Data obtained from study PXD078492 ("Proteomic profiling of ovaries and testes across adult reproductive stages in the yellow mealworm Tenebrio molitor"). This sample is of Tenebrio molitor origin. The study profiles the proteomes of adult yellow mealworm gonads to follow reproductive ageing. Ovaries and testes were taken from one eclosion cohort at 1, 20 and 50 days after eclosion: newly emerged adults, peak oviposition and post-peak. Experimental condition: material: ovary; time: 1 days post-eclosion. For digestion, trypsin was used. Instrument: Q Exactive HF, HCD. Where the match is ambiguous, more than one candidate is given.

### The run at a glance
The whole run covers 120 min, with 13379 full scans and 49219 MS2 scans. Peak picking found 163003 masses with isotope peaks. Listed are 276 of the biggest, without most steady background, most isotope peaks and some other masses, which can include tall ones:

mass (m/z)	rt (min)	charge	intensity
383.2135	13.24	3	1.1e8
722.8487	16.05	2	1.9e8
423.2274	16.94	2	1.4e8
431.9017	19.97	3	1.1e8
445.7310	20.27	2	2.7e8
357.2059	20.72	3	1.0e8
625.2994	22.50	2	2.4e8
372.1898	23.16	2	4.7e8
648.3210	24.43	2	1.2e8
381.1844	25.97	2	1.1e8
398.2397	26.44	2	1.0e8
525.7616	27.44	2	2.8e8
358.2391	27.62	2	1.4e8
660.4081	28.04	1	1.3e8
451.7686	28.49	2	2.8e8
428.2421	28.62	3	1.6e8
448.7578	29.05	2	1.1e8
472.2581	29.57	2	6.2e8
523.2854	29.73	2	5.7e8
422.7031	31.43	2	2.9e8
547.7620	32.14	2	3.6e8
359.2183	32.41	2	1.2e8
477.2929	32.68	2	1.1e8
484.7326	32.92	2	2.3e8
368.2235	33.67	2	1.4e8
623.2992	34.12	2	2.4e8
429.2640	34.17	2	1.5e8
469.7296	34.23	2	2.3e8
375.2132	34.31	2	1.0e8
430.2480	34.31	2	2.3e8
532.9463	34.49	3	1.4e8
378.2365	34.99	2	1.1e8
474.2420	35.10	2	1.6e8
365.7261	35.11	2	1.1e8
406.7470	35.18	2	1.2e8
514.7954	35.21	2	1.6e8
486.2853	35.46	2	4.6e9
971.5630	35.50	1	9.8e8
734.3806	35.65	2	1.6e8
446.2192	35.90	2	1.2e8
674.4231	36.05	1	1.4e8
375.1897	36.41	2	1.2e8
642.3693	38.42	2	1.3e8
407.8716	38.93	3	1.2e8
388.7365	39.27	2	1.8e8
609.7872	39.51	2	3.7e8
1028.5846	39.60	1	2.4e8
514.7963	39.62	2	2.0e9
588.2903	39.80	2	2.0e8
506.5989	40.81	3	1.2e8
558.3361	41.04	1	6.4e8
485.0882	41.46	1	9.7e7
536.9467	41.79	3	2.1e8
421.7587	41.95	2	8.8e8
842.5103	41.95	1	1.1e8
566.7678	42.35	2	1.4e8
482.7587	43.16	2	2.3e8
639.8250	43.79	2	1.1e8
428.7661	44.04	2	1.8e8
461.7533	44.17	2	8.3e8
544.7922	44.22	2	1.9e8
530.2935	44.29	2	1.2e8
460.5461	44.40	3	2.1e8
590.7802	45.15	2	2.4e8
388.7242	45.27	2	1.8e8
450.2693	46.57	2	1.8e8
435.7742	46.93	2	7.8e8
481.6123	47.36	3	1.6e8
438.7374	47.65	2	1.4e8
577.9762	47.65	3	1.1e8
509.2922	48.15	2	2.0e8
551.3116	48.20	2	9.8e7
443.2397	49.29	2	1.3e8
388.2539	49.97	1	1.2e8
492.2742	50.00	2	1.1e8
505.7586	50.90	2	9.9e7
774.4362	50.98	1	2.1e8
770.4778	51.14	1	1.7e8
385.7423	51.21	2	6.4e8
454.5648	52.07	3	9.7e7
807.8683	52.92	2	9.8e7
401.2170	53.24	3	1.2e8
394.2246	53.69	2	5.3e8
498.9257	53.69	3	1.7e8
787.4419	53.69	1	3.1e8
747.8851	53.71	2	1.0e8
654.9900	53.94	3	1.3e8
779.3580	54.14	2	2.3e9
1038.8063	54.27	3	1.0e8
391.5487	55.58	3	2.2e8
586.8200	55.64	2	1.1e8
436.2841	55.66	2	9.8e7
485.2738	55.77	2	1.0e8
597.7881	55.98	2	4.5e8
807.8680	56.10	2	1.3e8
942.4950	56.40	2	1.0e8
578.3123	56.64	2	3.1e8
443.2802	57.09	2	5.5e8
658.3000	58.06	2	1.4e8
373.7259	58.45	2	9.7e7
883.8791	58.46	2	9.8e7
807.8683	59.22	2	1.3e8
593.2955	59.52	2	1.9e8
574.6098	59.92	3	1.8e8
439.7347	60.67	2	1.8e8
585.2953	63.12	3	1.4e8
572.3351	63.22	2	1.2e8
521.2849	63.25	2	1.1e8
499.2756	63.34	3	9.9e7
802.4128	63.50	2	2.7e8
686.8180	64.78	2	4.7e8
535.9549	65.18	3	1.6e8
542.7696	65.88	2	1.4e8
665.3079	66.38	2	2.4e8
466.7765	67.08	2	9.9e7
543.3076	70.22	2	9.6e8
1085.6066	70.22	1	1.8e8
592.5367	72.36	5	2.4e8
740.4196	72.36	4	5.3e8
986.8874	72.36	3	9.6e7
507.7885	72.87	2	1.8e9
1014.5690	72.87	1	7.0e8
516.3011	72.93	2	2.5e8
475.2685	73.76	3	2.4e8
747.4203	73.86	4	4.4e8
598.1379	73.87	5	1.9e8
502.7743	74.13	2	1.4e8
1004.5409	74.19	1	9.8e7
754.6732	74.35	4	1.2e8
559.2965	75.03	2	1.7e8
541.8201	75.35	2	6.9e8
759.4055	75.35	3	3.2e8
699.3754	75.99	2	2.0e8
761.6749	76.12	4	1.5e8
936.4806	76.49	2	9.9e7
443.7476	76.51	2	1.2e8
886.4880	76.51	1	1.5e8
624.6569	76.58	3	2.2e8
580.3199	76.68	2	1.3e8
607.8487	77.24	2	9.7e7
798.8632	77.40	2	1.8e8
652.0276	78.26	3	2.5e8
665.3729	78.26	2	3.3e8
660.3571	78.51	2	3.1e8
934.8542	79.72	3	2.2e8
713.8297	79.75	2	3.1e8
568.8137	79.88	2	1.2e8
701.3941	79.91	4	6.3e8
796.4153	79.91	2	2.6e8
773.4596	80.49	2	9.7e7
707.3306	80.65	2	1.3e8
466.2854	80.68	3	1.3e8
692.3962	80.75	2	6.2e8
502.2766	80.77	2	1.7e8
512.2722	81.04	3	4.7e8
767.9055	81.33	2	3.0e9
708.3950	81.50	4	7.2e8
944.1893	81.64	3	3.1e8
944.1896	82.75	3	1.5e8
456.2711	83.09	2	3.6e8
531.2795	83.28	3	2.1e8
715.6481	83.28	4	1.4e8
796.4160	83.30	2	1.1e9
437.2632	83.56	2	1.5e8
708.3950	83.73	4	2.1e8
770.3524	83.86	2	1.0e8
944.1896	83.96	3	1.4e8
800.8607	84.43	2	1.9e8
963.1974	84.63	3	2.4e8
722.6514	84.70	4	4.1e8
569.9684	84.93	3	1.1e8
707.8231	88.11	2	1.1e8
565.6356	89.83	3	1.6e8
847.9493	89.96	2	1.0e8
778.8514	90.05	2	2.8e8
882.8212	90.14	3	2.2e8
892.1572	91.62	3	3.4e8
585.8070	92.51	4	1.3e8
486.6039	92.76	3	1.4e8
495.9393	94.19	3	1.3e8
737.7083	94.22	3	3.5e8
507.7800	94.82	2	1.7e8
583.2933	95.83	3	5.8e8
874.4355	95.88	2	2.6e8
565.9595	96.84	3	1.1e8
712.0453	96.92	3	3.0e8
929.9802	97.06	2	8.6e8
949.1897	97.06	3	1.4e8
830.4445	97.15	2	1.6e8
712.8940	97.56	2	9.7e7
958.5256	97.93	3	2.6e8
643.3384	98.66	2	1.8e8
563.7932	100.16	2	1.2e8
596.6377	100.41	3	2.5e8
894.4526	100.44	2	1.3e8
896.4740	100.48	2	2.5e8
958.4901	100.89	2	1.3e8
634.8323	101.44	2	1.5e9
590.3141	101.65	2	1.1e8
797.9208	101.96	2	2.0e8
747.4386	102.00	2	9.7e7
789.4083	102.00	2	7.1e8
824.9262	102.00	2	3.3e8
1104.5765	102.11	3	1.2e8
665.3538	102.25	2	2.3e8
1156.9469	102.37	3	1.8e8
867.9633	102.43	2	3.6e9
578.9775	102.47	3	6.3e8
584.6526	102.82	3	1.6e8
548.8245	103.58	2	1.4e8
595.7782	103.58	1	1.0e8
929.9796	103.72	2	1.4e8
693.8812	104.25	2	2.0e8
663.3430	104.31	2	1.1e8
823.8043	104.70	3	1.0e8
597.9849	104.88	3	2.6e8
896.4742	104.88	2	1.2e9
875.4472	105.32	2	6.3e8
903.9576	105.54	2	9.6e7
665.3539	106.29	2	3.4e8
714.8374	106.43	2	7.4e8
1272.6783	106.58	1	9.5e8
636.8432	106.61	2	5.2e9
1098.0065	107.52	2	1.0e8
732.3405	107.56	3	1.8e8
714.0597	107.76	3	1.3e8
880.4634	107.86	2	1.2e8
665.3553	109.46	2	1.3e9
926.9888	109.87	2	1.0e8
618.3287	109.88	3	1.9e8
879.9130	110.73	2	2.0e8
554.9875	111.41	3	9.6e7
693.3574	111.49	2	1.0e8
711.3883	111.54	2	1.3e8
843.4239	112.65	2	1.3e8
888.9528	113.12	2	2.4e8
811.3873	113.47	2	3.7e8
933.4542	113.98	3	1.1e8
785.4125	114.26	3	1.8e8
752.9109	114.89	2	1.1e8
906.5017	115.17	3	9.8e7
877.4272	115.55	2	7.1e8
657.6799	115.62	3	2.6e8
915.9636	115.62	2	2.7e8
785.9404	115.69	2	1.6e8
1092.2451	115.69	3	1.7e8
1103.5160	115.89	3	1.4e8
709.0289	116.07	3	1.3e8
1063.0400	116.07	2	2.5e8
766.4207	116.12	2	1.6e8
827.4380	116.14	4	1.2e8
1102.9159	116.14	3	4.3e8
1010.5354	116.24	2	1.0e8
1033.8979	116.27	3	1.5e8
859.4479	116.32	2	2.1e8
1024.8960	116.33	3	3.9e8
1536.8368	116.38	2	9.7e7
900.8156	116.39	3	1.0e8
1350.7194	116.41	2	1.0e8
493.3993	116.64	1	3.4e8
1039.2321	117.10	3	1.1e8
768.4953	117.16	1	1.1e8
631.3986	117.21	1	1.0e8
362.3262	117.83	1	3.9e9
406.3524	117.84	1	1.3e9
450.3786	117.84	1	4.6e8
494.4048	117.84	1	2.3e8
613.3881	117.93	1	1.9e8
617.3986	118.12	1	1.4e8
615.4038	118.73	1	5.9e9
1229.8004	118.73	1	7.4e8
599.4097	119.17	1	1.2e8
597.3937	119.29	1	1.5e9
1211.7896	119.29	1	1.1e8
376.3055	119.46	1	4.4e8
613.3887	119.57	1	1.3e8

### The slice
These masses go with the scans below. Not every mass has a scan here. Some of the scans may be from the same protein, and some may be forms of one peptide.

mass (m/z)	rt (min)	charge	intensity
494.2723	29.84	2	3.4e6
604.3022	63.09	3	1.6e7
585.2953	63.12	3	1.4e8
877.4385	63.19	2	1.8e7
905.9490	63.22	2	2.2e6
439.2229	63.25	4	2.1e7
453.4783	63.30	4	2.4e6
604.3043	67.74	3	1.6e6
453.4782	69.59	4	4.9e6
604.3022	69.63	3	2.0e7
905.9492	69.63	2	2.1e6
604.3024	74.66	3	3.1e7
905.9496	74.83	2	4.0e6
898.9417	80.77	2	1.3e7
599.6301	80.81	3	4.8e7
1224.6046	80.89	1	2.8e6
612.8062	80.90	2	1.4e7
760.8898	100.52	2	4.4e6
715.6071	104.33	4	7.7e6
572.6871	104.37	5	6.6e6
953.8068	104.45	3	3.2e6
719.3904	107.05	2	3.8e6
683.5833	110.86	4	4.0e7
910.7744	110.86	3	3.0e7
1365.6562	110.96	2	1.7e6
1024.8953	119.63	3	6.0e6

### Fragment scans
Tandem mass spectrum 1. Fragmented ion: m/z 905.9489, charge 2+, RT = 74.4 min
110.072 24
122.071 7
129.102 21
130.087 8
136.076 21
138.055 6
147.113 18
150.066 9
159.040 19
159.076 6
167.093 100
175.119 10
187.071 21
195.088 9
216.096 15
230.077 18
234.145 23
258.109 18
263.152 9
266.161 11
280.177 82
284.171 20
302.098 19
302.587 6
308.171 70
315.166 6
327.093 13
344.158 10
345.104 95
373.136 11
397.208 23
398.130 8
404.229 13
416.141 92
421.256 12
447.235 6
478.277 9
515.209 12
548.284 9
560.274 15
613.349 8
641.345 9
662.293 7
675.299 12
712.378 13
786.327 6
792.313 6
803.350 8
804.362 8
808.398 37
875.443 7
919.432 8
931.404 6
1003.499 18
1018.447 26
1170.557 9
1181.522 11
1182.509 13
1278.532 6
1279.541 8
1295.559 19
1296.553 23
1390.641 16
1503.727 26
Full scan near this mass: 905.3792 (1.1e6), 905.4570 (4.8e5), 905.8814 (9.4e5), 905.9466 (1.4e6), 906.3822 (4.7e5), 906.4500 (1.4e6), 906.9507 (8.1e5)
Identified fragments:
147.113 y1 +K
284.171 y2 +H
447.235 y3 +Y
548.284 y4 +T
808.398 y6 +PY
1170.557 y9 +AYQ
1390.641 y11 +GY
1503.727 y12 +L
308.171 b2 +H[Carbamidomethyl]L
421.256 b3 +L
478.277 b4 +G
641.345 b5 +Y
712.378 b6 +A
875.443 b7 +Y
1003.499 b8 +Q
129.102 y1-H2O
130.087 y1-NH3
266.161 y2-H2O
919.432 y7-NH3
167.093 a1
280.177 a2
613.349 a5
662.293 int PYTYH
110.072 Imm-H
136.076 Imm-Y
ID: H[Carbamidomethyl]LLGYAYQPYTYHK [0.50]; or [Carbamidomethyl]-HLLGYAYQPYTYHK [0.40]
The fragments leave the site open.

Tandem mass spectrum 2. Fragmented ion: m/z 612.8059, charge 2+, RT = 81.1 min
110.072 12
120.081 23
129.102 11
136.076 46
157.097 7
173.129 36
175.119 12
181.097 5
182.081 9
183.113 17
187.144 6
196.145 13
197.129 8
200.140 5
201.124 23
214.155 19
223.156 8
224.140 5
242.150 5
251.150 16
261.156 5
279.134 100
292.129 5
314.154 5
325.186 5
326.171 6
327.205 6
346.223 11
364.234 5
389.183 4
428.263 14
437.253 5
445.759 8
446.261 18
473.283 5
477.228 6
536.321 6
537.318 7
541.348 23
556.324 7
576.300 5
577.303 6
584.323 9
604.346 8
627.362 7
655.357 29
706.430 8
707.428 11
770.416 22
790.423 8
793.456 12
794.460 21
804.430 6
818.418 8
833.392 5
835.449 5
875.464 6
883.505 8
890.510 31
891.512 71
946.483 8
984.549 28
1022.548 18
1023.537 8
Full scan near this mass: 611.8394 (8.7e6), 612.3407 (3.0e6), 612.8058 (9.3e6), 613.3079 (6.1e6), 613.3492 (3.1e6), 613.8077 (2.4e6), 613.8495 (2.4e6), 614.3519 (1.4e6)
Identified fragments:
182.081 y1 +Y
279.134 y2 +P
251.150 b2 +HL
364.234 b3 +L
584.323 b5 +GY
655.357 b6 +A
818.418 b7 +Y
946.483 b8 +Q
389.183 y3-H2O
346.223 b3-H2O
223.156 a2
556.324 a5
627.362 a6
790.423 a7
292.129 int GYA
110.072 Imm-H
136.076 Imm-Y
ID: HLLGYAYQPY [0.99]

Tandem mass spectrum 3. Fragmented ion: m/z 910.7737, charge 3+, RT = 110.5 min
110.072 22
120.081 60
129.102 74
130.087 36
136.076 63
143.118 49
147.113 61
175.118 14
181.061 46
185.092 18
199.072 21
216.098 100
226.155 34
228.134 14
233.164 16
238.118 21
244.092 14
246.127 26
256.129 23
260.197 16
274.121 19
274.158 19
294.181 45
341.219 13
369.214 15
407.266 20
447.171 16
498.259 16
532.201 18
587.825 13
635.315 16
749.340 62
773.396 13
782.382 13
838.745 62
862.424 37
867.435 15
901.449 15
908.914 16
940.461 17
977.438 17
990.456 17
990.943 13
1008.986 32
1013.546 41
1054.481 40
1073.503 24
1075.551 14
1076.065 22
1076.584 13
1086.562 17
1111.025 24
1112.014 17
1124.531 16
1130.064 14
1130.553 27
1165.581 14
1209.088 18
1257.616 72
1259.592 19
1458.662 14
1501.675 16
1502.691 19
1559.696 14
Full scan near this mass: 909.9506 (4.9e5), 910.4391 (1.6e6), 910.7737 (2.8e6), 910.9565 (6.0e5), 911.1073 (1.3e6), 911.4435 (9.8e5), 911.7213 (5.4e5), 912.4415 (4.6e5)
Identified fragments:
147.113 y1 +K
294.181 y2 +F
407.266 y3 +L
1013.546 y8
940.461 y15^2
1008.986 y16^2 +H
1073.503 y17^2 +E
1130.064 y18^2 +L
1165.581 y19^2 +A
1209.088 y20^2 +S
1257.616 y21^2 +P
838.745 y21^3
216.098 b2 +SQ
129.102 y1-H2O
130.087 y1-NH3
199.072 b2-NH3
238.118 int PSA-H2O
256.129 int PSA
369.214 int PSAL
498.259 int PSALE
635.315 int PSALEH
110.072 Imm-H
120.081 Imm-F
136.076 Imm-Y
ID: SQPSALEHFETSMRDPAFYQLFK isolated at M+1 [0.99]

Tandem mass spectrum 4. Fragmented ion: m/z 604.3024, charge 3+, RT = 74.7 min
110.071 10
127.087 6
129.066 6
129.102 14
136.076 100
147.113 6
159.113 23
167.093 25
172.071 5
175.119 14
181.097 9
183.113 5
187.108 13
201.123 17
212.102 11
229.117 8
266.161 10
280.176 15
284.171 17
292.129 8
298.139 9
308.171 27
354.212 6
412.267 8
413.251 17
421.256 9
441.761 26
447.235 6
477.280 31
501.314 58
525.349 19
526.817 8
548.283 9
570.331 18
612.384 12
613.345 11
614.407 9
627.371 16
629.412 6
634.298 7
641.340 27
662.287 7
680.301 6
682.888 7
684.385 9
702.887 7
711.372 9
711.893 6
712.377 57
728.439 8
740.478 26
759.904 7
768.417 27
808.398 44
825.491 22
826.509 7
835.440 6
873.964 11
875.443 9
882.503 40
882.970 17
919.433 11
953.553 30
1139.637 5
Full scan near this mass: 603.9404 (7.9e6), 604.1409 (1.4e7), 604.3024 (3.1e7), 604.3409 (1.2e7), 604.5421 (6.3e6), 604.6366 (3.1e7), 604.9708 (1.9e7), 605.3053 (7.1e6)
Identified fragments:
147.113 y1 +K
284.171 y2 +H
447.235 y3 +Y
548.283 y4 +T
808.398 y6 +PY
308.171 b2 +H[Carbamidomethyl]L
421.256 b3 +L
641.340 b5 +GY
712.377 b6 +A
875.443 b7 +Y
129.102 y1-H2O
266.161 y2-H2O
919.433 y7-NH3
167.093 a1
280.176 a2
613.345 a5
684.385 a6
292.129 int GYA
110.071 Imm-H
136.076 Imm-Y
ID: H[Carbamidomethyl]LLGYAYQPYTYHK [0.40]; or [Carbamidomethyl]-HLLGYAYQPYTYHK [0.35]; or something unlisted [0.25]
The fragments leave the site open.

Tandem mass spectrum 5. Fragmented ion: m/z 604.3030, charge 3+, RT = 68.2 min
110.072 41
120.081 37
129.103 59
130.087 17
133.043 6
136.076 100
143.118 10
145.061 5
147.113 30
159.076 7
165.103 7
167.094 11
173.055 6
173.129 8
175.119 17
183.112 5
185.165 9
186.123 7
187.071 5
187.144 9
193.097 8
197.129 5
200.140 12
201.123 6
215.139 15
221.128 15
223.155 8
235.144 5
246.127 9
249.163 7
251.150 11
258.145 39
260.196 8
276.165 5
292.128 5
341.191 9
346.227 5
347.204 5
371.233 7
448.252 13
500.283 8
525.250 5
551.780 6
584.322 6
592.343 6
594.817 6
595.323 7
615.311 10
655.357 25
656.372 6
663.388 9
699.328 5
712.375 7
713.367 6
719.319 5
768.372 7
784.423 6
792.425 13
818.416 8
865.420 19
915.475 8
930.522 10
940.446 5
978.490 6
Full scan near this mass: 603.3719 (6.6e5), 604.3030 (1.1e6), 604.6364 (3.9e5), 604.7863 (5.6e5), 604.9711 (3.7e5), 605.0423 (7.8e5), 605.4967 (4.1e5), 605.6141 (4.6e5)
Against scan 2, this peptide measures about 586.29 Da heavier. The peaks in common include that scan's b2, b5, b6 and b7. Shifted by that mass: that scan's y1 to 768.372 (y5 here), y2 to 865.420 (y6 here).
Identified fragments:
147.113 y1 +K
341.191 y2 +H[Carbamidomethyl]
768.372 y5 +YTY
865.420 y6 +P
251.150 b2 +HL
584.322 b5 +LGY
655.357 b6 +A
818.416 b7 +Y
129.103 y1-H2O
130.087 y1-NH3
346.227 b3-H2O
223.155 a2
292.128 int GYA
719.319 int PYTYH[Carbamidomethyl]
110.072 Imm-H
136.076 Imm-Y
ID: HLLGYAYQPYTYH[Carbamidomethyl]K [0.90]

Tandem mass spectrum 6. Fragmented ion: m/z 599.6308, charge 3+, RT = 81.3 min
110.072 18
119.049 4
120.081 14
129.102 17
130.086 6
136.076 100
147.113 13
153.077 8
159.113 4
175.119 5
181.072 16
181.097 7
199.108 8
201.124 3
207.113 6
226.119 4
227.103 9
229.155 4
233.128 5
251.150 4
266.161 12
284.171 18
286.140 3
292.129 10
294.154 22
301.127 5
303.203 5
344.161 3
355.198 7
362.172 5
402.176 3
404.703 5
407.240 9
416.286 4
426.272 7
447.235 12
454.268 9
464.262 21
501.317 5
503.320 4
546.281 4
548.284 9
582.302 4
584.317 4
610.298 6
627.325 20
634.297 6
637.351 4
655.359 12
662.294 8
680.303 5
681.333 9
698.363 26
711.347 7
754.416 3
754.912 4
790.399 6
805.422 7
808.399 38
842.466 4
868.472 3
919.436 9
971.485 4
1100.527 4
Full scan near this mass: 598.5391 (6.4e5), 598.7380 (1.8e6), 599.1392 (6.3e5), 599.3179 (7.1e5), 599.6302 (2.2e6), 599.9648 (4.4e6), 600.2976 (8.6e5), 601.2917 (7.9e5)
Identified fragments:
147.113 y1 +K
284.171 y2 +H
447.235 y3 +Y
548.284 y4 +T
711.347 y5 +Y
808.399 y6 +P
404.703 y6^2
181.072 b1 +[Carbamyl]-H
294.154 b2 +L
407.240 b3 +L
464.262 b4 +G
627.325 b5 +Y
698.363 b6 +A
129.102 y1-H2O
130.086 y1-NH3
919.436 y7-NH3
153.077 a1
266.161 a2
226.119 int QP
292.129 int YQ
301.127 int YH
344.161 int PYT-H2O
362.172 int PYT
402.176 int TYH
662.294 int PYTYH
110.072 Imm-H
136.076 Imm-Y
ID: [Carbamyl]-HLLGYAYQPYTYHK [0.90]

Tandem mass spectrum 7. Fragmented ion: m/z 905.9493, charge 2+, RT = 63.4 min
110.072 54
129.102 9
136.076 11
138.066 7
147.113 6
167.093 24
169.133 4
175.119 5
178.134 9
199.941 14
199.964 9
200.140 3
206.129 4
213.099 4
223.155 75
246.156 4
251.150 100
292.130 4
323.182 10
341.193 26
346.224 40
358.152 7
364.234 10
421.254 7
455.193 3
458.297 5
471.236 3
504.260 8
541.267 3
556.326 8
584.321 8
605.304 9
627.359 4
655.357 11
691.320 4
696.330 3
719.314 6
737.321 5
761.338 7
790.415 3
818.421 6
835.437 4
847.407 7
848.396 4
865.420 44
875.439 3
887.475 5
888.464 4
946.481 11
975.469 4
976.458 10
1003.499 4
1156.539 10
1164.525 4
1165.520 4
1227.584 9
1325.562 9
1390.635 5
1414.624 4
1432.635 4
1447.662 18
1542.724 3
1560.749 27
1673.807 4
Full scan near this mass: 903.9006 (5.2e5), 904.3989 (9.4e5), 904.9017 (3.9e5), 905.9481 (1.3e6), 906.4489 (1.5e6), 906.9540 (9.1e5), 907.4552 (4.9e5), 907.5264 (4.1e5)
The same neutral mass as scan 5, in a different charge state, but 5 min earlier. Shared peaks include that scan's b2, b5, b6, b7, y1, y2 and y6.
Identified fragments:
147.113 y1 +K
341.193 y2 +H[Carbamidomethyl]
504.260 y3 +Y
605.304 y4 +T
865.420 y6 +PY
1156.539 y8 +YQ
1227.584 y9 +A
1390.635 y10 +Y
1447.662 y11 +G
1560.749 y12 +L
251.150 b2 +HL
364.234 b3 +L
421.254 b4 +G
584.321 b5 +Y
655.357 b6 +A
818.421 b7 +Y
946.481 b8 +Q
129.102 y1-H2O
323.182 y2-H2O
847.407 y6-H2O
848.396 y6-NH3
975.469 y7-H2O
976.458 y7-NH3
1542.724 y12-H2O
346.224 b3-H2O
223.155 a2
556.326 a5
627.359 a6
292.130 int YQ
358.152 int YH[Carbamidomethyl]
455.193 int GYAY
719.314 int PYTYH[Carbamidomethyl]
110.072 Imm-H
136.076 Imm-Y
ID: HLLGYAYQPYTYH[Carbamidomethyl]K [0.90]

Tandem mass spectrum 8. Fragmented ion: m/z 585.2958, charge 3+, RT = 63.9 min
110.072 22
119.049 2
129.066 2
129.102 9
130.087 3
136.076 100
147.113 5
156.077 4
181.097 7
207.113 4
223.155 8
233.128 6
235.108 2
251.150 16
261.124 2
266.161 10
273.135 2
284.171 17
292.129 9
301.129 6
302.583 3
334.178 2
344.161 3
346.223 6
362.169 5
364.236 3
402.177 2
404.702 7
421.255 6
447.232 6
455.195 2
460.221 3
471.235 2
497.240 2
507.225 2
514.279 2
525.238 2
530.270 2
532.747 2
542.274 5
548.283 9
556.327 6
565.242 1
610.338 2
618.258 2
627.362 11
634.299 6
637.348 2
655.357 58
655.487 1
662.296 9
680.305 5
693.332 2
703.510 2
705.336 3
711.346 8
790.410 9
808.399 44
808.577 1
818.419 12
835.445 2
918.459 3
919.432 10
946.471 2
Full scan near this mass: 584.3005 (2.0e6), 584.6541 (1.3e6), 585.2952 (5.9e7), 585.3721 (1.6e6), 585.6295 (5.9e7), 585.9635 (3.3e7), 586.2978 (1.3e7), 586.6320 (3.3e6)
Against scan 7, this peptide measures about 57.02 Da lighter. The peaks in common include scan 7's b2, b3, b4, b6, b7, b8 and y1. Moved by the same mass: scan 7's y2 to 284.171, y3 to 447.232, y4 to 548.283, y6 to 808.399.
Identified fragments:
147.113 y1 +K
284.171 y2 +H
447.232 y3 +Y
548.283 y4 +T
711.346 y5 +Y
808.399 y6 +P
404.702 y6^2
251.150 b2 +HL
364.236 b3 +L
421.255 b4 +G
655.357 b6 +YA
818.419 b7 +Y
946.471 b8 +Q
129.102 y1-H2O
130.087 y1-NH3
266.161 y2-H2O
530.270 y4-H2O
693.332 y5-H2O
919.432 y7-NH3
460.221 y7-NH3^2
346.223 b3-H2O
637.348 b6-H2O
223.155 a2
627.362 a6
207.113 int YA-CO
233.128 int PY-CO
235.108 int YA
261.124 int PY
273.135 int YH-CO
292.129 int YQ
301.129 int YH
334.178 int LGY
344.161 int PYT-H2O
362.169 int PYT
402.177 int TYH
455.195 int GYAY
525.238 int PYTY
565.242 int YTYH
662.296 int PYTYH
110.072 Imm-H
136.076 Imm-Y
ID: HLLGYAYQPYTYHK [0.99]

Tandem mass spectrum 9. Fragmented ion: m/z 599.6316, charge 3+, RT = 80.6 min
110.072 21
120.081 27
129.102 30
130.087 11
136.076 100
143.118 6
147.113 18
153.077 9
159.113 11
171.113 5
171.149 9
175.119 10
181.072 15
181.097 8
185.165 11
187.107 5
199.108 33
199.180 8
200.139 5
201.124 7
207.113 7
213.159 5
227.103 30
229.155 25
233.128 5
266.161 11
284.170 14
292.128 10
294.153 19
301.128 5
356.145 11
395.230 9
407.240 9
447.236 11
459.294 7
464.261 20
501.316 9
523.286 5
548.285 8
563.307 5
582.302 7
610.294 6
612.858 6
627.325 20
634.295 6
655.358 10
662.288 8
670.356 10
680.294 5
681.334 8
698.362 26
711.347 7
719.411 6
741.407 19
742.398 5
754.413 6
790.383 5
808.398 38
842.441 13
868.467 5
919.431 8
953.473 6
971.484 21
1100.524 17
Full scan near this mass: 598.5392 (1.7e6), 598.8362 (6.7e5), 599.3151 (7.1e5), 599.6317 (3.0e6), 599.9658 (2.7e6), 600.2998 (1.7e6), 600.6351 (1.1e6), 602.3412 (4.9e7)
The same precursor as scan 6. Shared peaks include scan 6's b5, b6, y1, y2, y3, y4, y5 and y6.
Identified fragments:
147.113 y1 +K
284.170 y2 +H
447.236 y3 +Y
548.285 y4 +T
711.347 y5 +Y
808.398 y6 +P
181.072 b1 +[Carbamyl]-H
294.153 b2 +L
407.240 b3 +L
464.261 b4 +G
627.325 b5 +Y
698.362 b6 +A
129.102 y1-H2O
130.087 y1-NH3
790.383 y6-H2O
919.431 y7-NH3
153.077 a1
266.161 a2
143.118 int LG-CO
171.113 int LG
292.128 int YQ
301.128 int YH
110.072 Imm-H
136.076 Imm-Y
ID: [Carbamyl]-HLLGYAYQPYTYHK [0.85]; or something unlisted [0.15]

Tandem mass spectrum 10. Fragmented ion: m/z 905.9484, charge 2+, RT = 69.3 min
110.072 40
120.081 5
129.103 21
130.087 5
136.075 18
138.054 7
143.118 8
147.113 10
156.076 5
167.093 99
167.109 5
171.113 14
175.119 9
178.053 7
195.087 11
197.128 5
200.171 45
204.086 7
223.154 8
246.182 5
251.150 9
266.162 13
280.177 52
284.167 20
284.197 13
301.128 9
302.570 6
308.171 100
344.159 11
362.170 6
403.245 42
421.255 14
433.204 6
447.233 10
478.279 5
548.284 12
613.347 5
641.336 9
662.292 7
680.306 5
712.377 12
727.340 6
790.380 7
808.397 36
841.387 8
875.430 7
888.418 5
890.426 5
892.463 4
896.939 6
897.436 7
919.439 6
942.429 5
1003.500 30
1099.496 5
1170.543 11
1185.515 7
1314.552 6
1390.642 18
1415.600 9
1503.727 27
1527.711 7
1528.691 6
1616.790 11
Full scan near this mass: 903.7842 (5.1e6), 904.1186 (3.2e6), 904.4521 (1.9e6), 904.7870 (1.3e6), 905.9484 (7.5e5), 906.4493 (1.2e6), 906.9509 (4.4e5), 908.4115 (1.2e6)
Against scan 8, the neutral mass is about 57.02 Da heavier. Shared peaks include scan 8's y1, y2, y3, y4 and y6. Shifted by that mass: scan 8's b2 to 308.171, b3 to 421.255, b4 to 478.279, b6 to 712.377, b7 to 875.430.
Identified fragments:
147.113 y1 +K
284.167 y2 +H
447.233 y3 +Y
548.284 y4 +T
808.397 y6 +PY
1170.543 y9 +AYQ
1390.642 y11 +GY
1503.727 y12 +L
1616.790 y13 +L
308.171 b2 +H[Carbamidomethyl]L
421.255 b3 +L
478.279 b4 +G
641.336 b5 +Y
712.377 b6 +A
875.430 b7 +Y
1003.500 b8 +Q
1527.711 b12
129.103 y1-H2O
130.087 y1-NH3
266.162 y2-H2O
790.380 y6-H2O
919.439 y7-NH3
403.245 b3-H2O
167.093 a1
280.177 a2
613.347 a5
896.939 p-H2O^2
897.436 p-NH3^2
143.118 int LG-CO
171.113 int LG
284.197 int LLG
301.128 int YH
344.159 int PYT-H2O
362.170 int PYT
662.292 int PYTYH
110.072 Imm-H
136.075 Imm-Y
ID: H[Carbamidomethyl]LLGYAYQPYTYHK [0.65]; or [Carbamidomethyl]-HLLGYAYQPYTYHK [0.25]
The fragments leave the site open.

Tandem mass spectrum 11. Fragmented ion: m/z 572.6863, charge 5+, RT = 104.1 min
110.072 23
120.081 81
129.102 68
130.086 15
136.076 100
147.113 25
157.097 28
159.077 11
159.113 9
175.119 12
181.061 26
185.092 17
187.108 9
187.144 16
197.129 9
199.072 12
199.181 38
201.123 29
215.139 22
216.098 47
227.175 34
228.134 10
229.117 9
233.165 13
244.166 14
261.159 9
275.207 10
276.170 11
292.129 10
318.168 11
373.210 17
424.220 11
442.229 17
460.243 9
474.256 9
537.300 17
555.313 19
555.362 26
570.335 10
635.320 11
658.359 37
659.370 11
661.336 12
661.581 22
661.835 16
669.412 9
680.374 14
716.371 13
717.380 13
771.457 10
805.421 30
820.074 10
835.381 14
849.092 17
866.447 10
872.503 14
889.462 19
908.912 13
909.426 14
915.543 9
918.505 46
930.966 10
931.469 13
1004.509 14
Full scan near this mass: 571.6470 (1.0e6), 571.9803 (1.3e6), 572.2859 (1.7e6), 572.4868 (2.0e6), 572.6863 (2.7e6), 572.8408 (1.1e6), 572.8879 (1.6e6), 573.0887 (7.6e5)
Identified fragments:
147.113 y1 +K
275.207 y2 +K
276.170 y6^3
866.447 y14^2
930.966 y15^2 +E
1004.509 y16^2 +F
820.074 y20^3
849.092 y21^3 +S
216.098 b2 +SQ
129.102 y1-H2O
130.086 y1-NH3
199.072 b2-NH3
110.072 Imm-H
120.081 Imm-F
136.076 Imm-Y
931.469 y15^2+i
ID: SQPSALEHFETSMRDPAFYQLFKK isolated at M+2 [0.90]

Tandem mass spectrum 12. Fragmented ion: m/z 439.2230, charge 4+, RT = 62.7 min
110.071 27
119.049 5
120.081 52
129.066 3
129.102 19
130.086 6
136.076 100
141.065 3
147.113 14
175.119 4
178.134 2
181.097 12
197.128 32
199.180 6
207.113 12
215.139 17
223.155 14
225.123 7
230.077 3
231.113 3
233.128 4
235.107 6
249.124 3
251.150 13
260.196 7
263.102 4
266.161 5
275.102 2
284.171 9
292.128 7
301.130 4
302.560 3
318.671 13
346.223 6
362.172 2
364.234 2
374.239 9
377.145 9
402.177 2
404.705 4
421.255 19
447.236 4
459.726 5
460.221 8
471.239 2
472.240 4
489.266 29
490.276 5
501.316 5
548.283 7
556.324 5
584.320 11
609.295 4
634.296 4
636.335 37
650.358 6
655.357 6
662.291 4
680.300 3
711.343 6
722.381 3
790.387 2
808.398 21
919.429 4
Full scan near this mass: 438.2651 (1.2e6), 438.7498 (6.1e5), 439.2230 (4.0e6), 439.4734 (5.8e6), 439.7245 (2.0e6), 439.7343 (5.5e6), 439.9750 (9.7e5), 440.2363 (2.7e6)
The same neutral mass as scan 8, in a different charge state. Recurring here: that scan's b6, y1, y2, y3, y4, y5, y6 and y6^2.
Identified fragments:
147.113 y1 +K
284.171 y2 +H
447.236 y3 +Y
548.283 y4 +T
711.343 y5 +Y
808.398 y6 +P
404.705 y6^2
251.150 b2 +HL
364.234 b3 +L
421.255 b4 +G
584.320 b5 +Y
655.357 b6 +A
129.102 y1-H2O
130.086 y1-NH3
266.161 y2-H2O
790.387 y6-H2O
919.429 y7-NH3
459.726 y7-H2O^2
460.221 y7-NH3^2
346.223 b3-H2O
223.155 a2
556.324 a5
207.113 int YA-CO
235.107 int YA
292.128 int YQ
301.130 int YH
362.172 int PYT
402.177 int TYH
662.291 int PYTYH
110.071 Imm-H
136.076 Imm-Y
ID: HLLGYAYQPYTYHK [0.99]

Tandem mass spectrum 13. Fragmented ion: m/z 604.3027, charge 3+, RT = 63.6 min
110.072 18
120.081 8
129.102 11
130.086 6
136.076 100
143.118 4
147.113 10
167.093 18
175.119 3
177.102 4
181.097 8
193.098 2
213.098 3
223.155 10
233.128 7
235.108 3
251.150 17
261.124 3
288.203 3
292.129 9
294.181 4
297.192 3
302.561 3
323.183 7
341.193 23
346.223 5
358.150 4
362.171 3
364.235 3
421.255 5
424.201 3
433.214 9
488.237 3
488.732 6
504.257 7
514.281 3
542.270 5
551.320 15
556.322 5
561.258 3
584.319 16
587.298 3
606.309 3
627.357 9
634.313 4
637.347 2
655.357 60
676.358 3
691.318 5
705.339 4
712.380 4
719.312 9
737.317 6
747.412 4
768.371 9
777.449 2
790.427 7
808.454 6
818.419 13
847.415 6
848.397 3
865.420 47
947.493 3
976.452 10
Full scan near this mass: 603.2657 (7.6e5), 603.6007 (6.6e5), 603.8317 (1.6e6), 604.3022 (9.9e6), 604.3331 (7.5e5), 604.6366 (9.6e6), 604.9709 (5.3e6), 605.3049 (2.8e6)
Same precursor as scan 5, but 5 min earlier. Shared peaks include that scan's b2, b5, b6, b7, y1, y2, y5 and y6.
Identified fragments:
147.113 y1 +K
341.193 y2 +H[Carbamidomethyl]
504.257 y3 +Y
768.371 y5 +YT
865.420 y6 +P
433.214 y6^2
251.150 b2 +HL
364.235 b3 +L
421.255 b4 +G
584.319 b5 +Y
655.357 b6 +A
818.419 b7 +Y
129.102 y1-H2O
130.086 y1-NH3
323.183 y2-H2O
587.298 y4-H2O
847.415 y6-H2O
848.397 y6-NH3
976.452 y7-NH3
488.237 y7-H2O^2
488.732 y7-NH3^2
346.223 b3-H2O
637.347 b6-H2O
223.155 a2
556.322 a5
627.357 a6
790.427 a7
233.128 int PY-CO
235.108 int YA
261.124 int PY
292.129 int YQ
358.150 int YH[Carbamidomethyl]
362.171 int PYT
719.312 int PYTYH[Carbamidomethyl]
110.072 Imm-H
136.076 Imm-Y
ID: HLLGYAYQPYTYH[Carbamidomethyl]K [0.90]

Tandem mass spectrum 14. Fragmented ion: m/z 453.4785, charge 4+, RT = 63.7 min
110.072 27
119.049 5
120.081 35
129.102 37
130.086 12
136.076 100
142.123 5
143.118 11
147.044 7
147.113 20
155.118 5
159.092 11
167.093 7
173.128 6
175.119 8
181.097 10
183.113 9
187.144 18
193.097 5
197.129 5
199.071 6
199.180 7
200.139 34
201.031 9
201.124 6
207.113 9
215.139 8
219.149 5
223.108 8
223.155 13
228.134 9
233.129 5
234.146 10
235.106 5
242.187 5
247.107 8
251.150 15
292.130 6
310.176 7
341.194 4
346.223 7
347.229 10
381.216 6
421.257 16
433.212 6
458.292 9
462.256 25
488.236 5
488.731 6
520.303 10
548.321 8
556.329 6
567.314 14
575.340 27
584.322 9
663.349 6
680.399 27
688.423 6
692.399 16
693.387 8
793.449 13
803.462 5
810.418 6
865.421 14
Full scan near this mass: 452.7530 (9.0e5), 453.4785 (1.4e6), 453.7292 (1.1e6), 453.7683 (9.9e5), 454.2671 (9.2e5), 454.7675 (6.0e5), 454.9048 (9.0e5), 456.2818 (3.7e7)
Identified fragments:
147.113 y1 +K
341.194 y2 +H[Carbamidomethyl]
865.421 y6
433.212 y6^2
251.150 b2 +HL
421.257 b4 +LG
584.322 b5 +Y
129.102 y1-H2O
130.086 y1-NH3
488.236 y7-H2O^2
488.731 y7-NH3^2
346.223 b3-H2O
223.155 a2
556.329 a5
292.130 int GYA
110.072 Imm-H
136.076 Imm-Y
ID: HLLGYAYQPYTYH[Carbamidomethyl]K [0.40]; or something unlisted [0.60]

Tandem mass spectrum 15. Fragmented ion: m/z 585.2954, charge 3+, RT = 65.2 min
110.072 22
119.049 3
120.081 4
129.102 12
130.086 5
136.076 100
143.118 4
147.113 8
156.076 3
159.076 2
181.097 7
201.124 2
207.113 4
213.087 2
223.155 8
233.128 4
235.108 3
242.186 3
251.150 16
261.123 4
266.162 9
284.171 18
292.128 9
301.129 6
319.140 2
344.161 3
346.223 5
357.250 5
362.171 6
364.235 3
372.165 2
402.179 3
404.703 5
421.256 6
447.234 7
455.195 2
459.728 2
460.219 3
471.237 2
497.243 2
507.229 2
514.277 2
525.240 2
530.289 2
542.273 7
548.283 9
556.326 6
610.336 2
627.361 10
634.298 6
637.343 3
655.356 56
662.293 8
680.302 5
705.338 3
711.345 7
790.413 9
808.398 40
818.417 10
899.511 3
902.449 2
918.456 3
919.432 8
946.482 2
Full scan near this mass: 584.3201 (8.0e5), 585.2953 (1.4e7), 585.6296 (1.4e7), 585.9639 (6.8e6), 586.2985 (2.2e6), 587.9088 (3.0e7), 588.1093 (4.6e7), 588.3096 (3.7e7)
The same precursor as scan 8. Shared peaks include scan 8's b8, y1, y2, y3, y4, y5, y6 and y6^2.
Identified fragments:
147.113 y1 +K
284.171 y2 +H
447.234 y3 +Y
548.283 y4 +T
711.345 y5 +Y
808.398 y6 +P
404.703 y6^2
251.150 b2 +HL
364.235 b3 +L
421.256 b4 +G
655.356 b6 +YA
818.417 b7 +Y
946.482 b8 +Q
129.102 y1-H2O
130.086 y1-NH3
266.162 y2-H2O
919.432 y7-NH3
459.728 y7-H2O^2
460.219 y7-NH3^2
346.223 b3-H2O
637.343 b6-H2O
223.155 a2
627.361 a6
207.113 int YA-CO
233.128 int PY-CO
235.108 int YA
261.123 int PY
292.128 int YQ
301.129 int YH
344.161 int PYT-H2O
362.171 int PYT
402.179 int TYH
455.195 int GYAY
662.293 int PYTYH
110.072 Imm-H
136.076 Imm-Y
ID: HLLGYAYQPYTYHK [0.99]

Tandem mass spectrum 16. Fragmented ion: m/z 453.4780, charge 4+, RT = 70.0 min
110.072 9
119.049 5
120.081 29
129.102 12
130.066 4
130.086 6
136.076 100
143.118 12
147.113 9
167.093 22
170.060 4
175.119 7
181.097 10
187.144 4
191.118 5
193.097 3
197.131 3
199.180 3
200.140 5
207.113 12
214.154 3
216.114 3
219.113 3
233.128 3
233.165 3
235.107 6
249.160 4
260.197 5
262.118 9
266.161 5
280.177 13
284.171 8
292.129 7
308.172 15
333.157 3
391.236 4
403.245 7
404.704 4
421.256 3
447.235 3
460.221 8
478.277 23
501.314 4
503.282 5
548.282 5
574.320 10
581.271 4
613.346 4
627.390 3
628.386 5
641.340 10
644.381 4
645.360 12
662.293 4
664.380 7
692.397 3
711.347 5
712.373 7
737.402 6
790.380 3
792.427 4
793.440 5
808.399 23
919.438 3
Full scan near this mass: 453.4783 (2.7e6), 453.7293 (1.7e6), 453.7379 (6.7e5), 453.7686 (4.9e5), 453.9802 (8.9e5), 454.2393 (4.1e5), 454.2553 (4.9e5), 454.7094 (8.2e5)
Identified fragments:
147.113 y1 +K
284.171 y2 +H
447.235 y3 +Y
548.282 y4 +T
711.347 y5 +Y
808.399 y6 +P
404.704 y6^2
308.172 b2 +[Carbamidomethyl]-HL
421.256 b3 +L
478.277 b4 +G
641.340 b5 +Y
712.373 b6 +A
129.102 y1-H2O
130.086 y1-NH3
266.161 y2-H2O
919.438 y7-NH3
460.221 y7-NH3^2
403.245 b3-H2O
167.093 a1
280.177 a2
613.346 a5
207.113 int YA-CO
235.107 int YA
292.129 int YQ
662.293 int PYTYH
110.072 Imm-H
136.076 Imm-Y
ID: [Carbamidomethyl]-HLLGYAYQPYTYHK [0.40]; or H[Carbamidomethyl]LLGYAYQPYTYHK [0.35]; or something unlisted [0.25]
The fragments leave the site open.

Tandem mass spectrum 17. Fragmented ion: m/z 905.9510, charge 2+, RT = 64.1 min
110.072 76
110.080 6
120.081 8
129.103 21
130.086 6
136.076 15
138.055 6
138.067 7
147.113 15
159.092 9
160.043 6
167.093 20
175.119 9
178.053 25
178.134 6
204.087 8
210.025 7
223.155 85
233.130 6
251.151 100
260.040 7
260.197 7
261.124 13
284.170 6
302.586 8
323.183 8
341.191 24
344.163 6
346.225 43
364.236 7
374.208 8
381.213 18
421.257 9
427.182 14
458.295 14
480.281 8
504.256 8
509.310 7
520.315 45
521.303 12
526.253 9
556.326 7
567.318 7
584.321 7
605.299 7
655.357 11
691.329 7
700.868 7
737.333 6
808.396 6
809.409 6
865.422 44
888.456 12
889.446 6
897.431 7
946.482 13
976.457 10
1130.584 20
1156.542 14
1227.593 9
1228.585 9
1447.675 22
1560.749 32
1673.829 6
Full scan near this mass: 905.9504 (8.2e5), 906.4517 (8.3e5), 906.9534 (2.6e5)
Same neutral mass as scan 5, at another charge, but 4 min earlier. Shared peaks include that scan's b2, b5, b6, y1, y2 and y6.
Identified fragments:
147.113 y1 +K
341.191 y2 +H[Carbamidomethyl]
504.256 y3 +Y
605.299 y4 +T
865.422 y6 +PY
1156.542 y8 +YQ
1227.593 y9 +A
1447.675 y11 +GY
1560.749 y12 +L
1673.829 y13 +L
251.151 b2 +HL
364.236 b3 +L
421.257 b4 +G
584.321 b5 +Y
655.357 b6 +A
946.482 b8 +YQ
129.103 y1-H2O
130.086 y1-NH3
323.183 y2-H2O
976.457 y7-NH3
346.225 b3-H2O
223.155 a2
556.326 a5
897.431 p-NH3^2
233.130 int PY-CO
261.124 int PY
110.072 Imm-H
136.076 Imm-Y
ID: HLLGYAYQPYTYH[Carbamidomethyl]K [0.75]; or something unlisted [0.25]

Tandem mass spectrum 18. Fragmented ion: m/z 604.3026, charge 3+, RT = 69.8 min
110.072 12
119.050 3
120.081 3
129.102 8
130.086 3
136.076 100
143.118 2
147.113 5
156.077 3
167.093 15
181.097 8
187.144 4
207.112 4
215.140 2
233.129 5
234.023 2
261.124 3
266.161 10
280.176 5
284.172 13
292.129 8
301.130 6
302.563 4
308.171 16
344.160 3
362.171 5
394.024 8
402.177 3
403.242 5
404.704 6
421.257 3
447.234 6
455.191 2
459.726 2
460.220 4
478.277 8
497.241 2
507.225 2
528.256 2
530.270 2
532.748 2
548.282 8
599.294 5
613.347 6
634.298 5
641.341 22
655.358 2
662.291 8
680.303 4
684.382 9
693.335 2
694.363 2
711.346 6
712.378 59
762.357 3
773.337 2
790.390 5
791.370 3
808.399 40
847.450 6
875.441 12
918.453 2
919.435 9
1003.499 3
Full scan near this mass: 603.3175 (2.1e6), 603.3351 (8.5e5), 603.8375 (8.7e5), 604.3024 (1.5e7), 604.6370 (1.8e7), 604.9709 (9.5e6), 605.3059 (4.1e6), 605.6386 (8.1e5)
Identified fragments:
147.113 y1 +K
284.172 y2 +H
447.234 y3 +Y
548.282 y4 +T
711.346 y5 +Y
808.399 y6 +P
404.704 y6^2
308.171 b2 +[Carbamidomethyl]-HL
421.257 b3 +L
478.277 b4 +G
641.341 b5 +Y
712.378 b6 +A
875.441 b7 +Y
1003.499 b8 +Q
129.102 y1-H2O
130.086 y1-NH3
266.161 y2-H2O
530.270 y4-H2O
693.335 y5-H2O
790.390 y6-H2O
791.370 y6-NH3
918.453 y7-H2O
919.435 y7-NH3
459.726 y7-H2O^2
460.220 y7-NH3^2
403.242 b3-H2O
694.363 b6-H2O
167.093 a1
280.176 a2
613.347 a5
684.382 a6
847.450 a7
233.129 int PY-CO
261.124 int PY
292.129 int YQ
301.130 int YH
344.160 int PYT-H2O
362.171 int PYT
402.177 int TYH
455.191 int GYAY
662.291 int PYTYH
110.072 Imm-H
136.076 Imm-Y
ID: [Carbamidomethyl]-HLLGYAYQPYTYHK [0.50]; or H[Carbamidomethyl]LLGYAYQPYTYHK [0.20]; or something unlisted [0.30]
The fragments leave the site open.

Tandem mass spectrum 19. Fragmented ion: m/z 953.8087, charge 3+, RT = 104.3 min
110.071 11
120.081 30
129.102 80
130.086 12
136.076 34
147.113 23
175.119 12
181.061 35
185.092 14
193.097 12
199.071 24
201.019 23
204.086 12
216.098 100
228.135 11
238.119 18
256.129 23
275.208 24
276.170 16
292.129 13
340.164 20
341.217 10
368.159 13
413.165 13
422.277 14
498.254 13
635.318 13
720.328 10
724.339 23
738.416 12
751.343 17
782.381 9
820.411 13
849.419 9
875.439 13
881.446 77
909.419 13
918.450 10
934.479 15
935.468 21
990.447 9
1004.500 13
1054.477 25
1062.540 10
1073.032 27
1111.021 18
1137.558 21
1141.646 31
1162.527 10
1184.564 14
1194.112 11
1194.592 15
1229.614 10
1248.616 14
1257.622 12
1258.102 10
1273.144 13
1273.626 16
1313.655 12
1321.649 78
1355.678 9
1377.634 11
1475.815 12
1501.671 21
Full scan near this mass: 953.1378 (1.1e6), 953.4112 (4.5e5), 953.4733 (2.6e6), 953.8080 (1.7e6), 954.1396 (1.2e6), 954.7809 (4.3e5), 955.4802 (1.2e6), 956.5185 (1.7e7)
Identified fragments:
147.113 y1 +K
275.208 y2 +K
422.277 y3 +F
1141.646 y9
1004.500 y16^2
1073.032 y17^2 +H
1137.558 y18^2 +E
1194.112 y19^2 +L
1229.614 y20^2 +A
1273.144 y21^2 +S
1321.649 y22^2 +P
881.446 y22^3
216.098 b2 +SQ
129.102 y1-H2O
130.086 y1-NH3
199.071 b2-NH3
238.119 int PSA-H2O
256.129 int PSA
498.254 int PSALE
635.318 int PSALEH
110.071 Imm-H
120.081 Imm-F
136.076 Imm-Y
ID: SQPSALEHFETSMRDPAFYQLFKK isolated at M+2 [0.90]

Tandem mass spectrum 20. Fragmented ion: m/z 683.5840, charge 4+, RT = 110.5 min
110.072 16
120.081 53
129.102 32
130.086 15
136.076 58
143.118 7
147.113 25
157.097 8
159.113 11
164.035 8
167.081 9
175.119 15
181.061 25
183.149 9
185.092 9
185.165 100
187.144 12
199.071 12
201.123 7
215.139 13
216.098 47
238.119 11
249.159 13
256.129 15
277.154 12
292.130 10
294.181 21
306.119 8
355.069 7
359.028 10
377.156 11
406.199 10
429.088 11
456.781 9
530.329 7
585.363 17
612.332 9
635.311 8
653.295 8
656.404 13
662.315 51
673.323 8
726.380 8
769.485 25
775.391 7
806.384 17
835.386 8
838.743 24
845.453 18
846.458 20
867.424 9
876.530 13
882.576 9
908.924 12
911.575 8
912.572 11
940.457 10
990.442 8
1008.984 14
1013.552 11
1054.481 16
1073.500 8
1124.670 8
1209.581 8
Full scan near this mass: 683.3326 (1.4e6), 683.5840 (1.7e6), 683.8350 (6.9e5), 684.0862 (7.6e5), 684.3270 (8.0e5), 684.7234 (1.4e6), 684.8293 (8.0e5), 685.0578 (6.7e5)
Identified fragments:
147.113 y1 +K
294.181 y2 +F
845.453 y6
1013.552 y8 +PA
940.457 y15^2
1008.984 y16^2 +H
1073.500 y17^2 +E
806.384 y20^3 +SAL
838.743 y21^3 +P
216.098 b2 +SQ
129.102 y1-H2O
130.086 y1-NH3
277.154 y2-NH3
199.071 b2-NH3
238.119 int PSA-H2O
256.129 int PSA
635.311 int PSALEH
110.072 Imm-H
120.081 Imm-F
136.076 Imm-Y
846.458 y6+i
ID: SQPSALEHFETSMRDPAFYQLFK isolated at M+2 [0.90]

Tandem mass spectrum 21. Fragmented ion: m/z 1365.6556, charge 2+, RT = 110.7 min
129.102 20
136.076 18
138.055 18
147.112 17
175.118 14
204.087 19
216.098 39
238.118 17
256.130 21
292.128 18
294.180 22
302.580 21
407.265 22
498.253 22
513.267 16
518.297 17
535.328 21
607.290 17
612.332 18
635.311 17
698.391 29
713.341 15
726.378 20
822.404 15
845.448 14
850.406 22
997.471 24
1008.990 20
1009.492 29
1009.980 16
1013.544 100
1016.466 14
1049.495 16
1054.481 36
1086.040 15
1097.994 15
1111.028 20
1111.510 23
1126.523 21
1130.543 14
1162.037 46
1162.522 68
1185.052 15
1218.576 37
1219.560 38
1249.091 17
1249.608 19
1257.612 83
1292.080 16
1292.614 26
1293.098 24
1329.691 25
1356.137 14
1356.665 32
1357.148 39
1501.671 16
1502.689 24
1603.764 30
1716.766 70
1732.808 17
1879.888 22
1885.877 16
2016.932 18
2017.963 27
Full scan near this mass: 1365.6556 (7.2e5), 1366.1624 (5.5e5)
Identified fragments:
147.112 y1 +K
294.180 y2 +F
407.265 y3 +L
535.328 y4 +Q
698.391 y5 +Y
845.448 y6 +F
1013.544 y8 +PA
1603.764 y13
1732.808 y14 +E
1879.888 y15 +F
2016.932 y16 +H
1008.990 y16^2
1257.612 y21^2
216.098 b2 +SQ
713.341 b7
850.406 b8 +H
997.471 b9 +F
1126.523 b10 +E
1716.766 b15
1016.466 b18^2 +PAF
1097.994 b19^2 +Y
1162.037 b20^2 +Q
1218.576 b21^2 +L
1292.080 b22^2 +F
129.102 y1-H2O
518.297 y4-NH3
1249.091 y21-NH3^2
1356.137 p-H2O^2
1356.665 p-NH3^2
238.118 int PSA-H2O
256.130 int PSA
292.128 int YQ
498.253 int PSALE
607.290 int PAFYQ
635.311 int PSALEH
136.076 Imm-Y
1009.492 y16^2+i
ID: SQPSALEHFETSMRDPAFYQLFK isolated at M+1 [0.98]

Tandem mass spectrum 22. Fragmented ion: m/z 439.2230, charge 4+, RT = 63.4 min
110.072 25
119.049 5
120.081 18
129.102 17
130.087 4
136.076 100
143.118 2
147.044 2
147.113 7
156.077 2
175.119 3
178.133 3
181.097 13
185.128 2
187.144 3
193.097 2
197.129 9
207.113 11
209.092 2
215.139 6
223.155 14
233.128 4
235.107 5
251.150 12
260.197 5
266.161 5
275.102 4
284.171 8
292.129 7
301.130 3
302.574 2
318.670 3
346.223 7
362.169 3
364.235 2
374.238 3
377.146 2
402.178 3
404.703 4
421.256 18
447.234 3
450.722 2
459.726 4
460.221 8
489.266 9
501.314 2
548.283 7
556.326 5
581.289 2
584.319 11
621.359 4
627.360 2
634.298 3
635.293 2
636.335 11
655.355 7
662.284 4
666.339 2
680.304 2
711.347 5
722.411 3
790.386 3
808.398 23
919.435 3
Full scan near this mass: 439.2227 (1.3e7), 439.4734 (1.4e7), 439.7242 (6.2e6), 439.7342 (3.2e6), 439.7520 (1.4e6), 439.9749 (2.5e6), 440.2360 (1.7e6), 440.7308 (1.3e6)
Same precursor as scan 12. Shared peaks include that scan's b6, y1, y2, y3, y4, y5, y6 and y6^2.
Identified fragments:
147.113 y1 +K
284.171 y2 +H
447.234 y3 +Y
548.283 y4 +T
711.347 y5 +Y
808.398 y6 +P
404.703 y6^2
251.150 b2 +HL
364.235 b3 +L
421.256 b4 +G
584.319 b5 +Y
655.355 b6 +A
129.102 y1-H2O
130.087 y1-NH3
266.161 y2-H2O
790.386 y6-H2O
919.435 y7-NH3
459.726 y7-H2O^2
460.221 y7-NH3^2
346.223 b3-H2O
223.155 a2
556.326 a5
627.360 a6
207.113 int YA-CO
235.107 int YA
292.129 int YQ
301.130 int YH
362.169 int PYT
402.178 int TYH
110.072 Imm-H
136.076 Imm-Y
ID: HLLGYAYQPYTYHK [0.99]

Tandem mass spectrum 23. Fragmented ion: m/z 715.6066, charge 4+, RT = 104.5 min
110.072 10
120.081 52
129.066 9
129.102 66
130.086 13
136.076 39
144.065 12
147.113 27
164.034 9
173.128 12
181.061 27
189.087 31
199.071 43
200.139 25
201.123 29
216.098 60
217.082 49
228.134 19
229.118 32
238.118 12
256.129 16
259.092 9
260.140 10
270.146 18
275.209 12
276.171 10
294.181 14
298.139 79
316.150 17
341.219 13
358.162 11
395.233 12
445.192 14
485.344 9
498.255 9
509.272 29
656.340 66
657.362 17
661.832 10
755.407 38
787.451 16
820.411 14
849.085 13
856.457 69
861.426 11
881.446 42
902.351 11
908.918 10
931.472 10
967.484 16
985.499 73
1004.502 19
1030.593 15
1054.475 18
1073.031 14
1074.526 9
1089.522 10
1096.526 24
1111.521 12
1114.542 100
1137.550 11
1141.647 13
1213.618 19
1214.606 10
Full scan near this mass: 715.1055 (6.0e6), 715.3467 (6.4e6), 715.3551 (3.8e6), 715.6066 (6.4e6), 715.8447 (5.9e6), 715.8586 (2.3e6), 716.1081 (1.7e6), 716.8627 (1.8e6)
Identified fragments:
147.113 y1 +K
275.209 y2 +K
276.171 y6^3
1141.647 y9 +PAF
1004.502 y16^2
1073.031 y17^2 +H
1137.550 y18^2 +E
849.085 y21^3 +SAL
881.446 y22^3 +P
216.098 b2 +SQ
129.102 y1-H2O
130.086 y1-NH3
199.071 b2-NH3
238.118 int PSA-H2O
256.129 int PSA
498.255 int PSALE
110.072 Imm-H
120.081 Imm-F
136.076 Imm-Y
ID: SQPSALEHFETSMRDPAFYQLFKK isolated at M+2 [0.90]

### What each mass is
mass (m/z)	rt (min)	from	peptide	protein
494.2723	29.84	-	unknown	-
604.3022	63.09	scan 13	HLLGYAYQPYTYH[Carbamidomethyl]K	Uncharacterized protein (A0A8J6H608)
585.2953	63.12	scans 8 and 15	HLLGYAYQPYTYHK	Uncharacterized protein (A0A8J6H608)
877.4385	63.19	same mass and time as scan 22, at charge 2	HLLGYAYQPYTYHK	Uncharacterized protein (A0A8J6H608)
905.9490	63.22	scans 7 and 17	HLLGYAYQPYTYH[Carbamidomethyl]K	Uncharacterized protein (A0A8J6H608)
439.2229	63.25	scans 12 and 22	HLLGYAYQPYTYHK	Uncharacterized protein (A0A8J6H608)
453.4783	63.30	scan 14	HLLGYAYQPYTYH[Carbamidomethyl]K (only a guess)	Uncharacterized protein (A0A8J6H608), if the peptide is right
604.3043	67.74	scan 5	HLLGYAYQPYTYH[Carbamidomethyl]K	Uncharacterized protein (A0A8J6H608)
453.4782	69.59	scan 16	[Carbamidomethyl]-HLLGYAYQPYTYHK (only a guess)	Uncharacterized protein (A0A8J6H608), if the peptide is right
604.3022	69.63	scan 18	[Carbamidomethyl]-HLLGYAYQPYTYHK (only a guess)	Uncharacterized protein (A0A8J6H608), if the peptide is right
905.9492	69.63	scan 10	H[Carbamidomethyl]LLGYAYQPYTYHK (site uncertain)	Uncharacterized protein (A0A8J6H608)
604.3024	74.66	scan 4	H[Carbamidomethyl]LLGYAYQPYTYHK (only a guess)	Uncharacterized protein (A0A8J6H608), if the peptide is right
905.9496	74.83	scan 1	H[Carbamidomethyl]LLGYAYQPYTYHK (site uncertain)	Uncharacterized protein (A0A8J6H608)
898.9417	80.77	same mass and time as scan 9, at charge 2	[Carbamyl]-HLLGYAYQPYTYHK	Uncharacterized protein (A0A8J6H608)
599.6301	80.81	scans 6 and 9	[Carbamyl]-HLLGYAYQPYTYHK	Uncharacterized protein (A0A8J6H608)
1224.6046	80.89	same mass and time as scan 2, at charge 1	HLLGYAYQPY	Uncharacterized protein (A0A8J6H608)
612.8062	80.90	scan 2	HLLGYAYQPY	Uncharacterized protein (A0A8J6H608)
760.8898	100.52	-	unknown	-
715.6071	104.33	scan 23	SQPSALEHFETSMRDPAFYQLFKK isolated at M+2	Uncharacterized protein (A0A8J6H608)
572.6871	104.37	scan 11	SQPSALEHFETSMRDPAFYQLFKK isolated at M+2	Uncharacterized protein (A0A8J6H608)
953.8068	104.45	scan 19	SQPSALEHFETSMRDPAFYQLFKK isolated at M+2	Uncharacterized protein (A0A8J6H608)
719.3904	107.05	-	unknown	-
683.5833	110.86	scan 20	SQPSALEHFETSMRDPAFYQLFK isolated at M+2	Uncharacterized protein (A0A8J6H608)
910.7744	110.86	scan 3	SQPSALEHFETSMRDPAFYQLFK isolated at M+1	Uncharacterized protein (A0A8J6H608)
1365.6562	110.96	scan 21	SQPSALEHFETSMRDPAFYQLFK isolated at M+1	Uncharacterized protein (A0A8J6H608)
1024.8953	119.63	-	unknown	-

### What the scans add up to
- Scans 1, 2, 3, 5, 6, 7, 8, 9, 10, 11, 12, 13, 15, 19, 20, 21, 22 and 23: 4 peptides of Uncharacterized protein (GEV33_014427, A0A8J6H608). These scans cover residues 390-427 of its 915 residues. Scans 4, 14, 16, 17 and 18 may belong here too.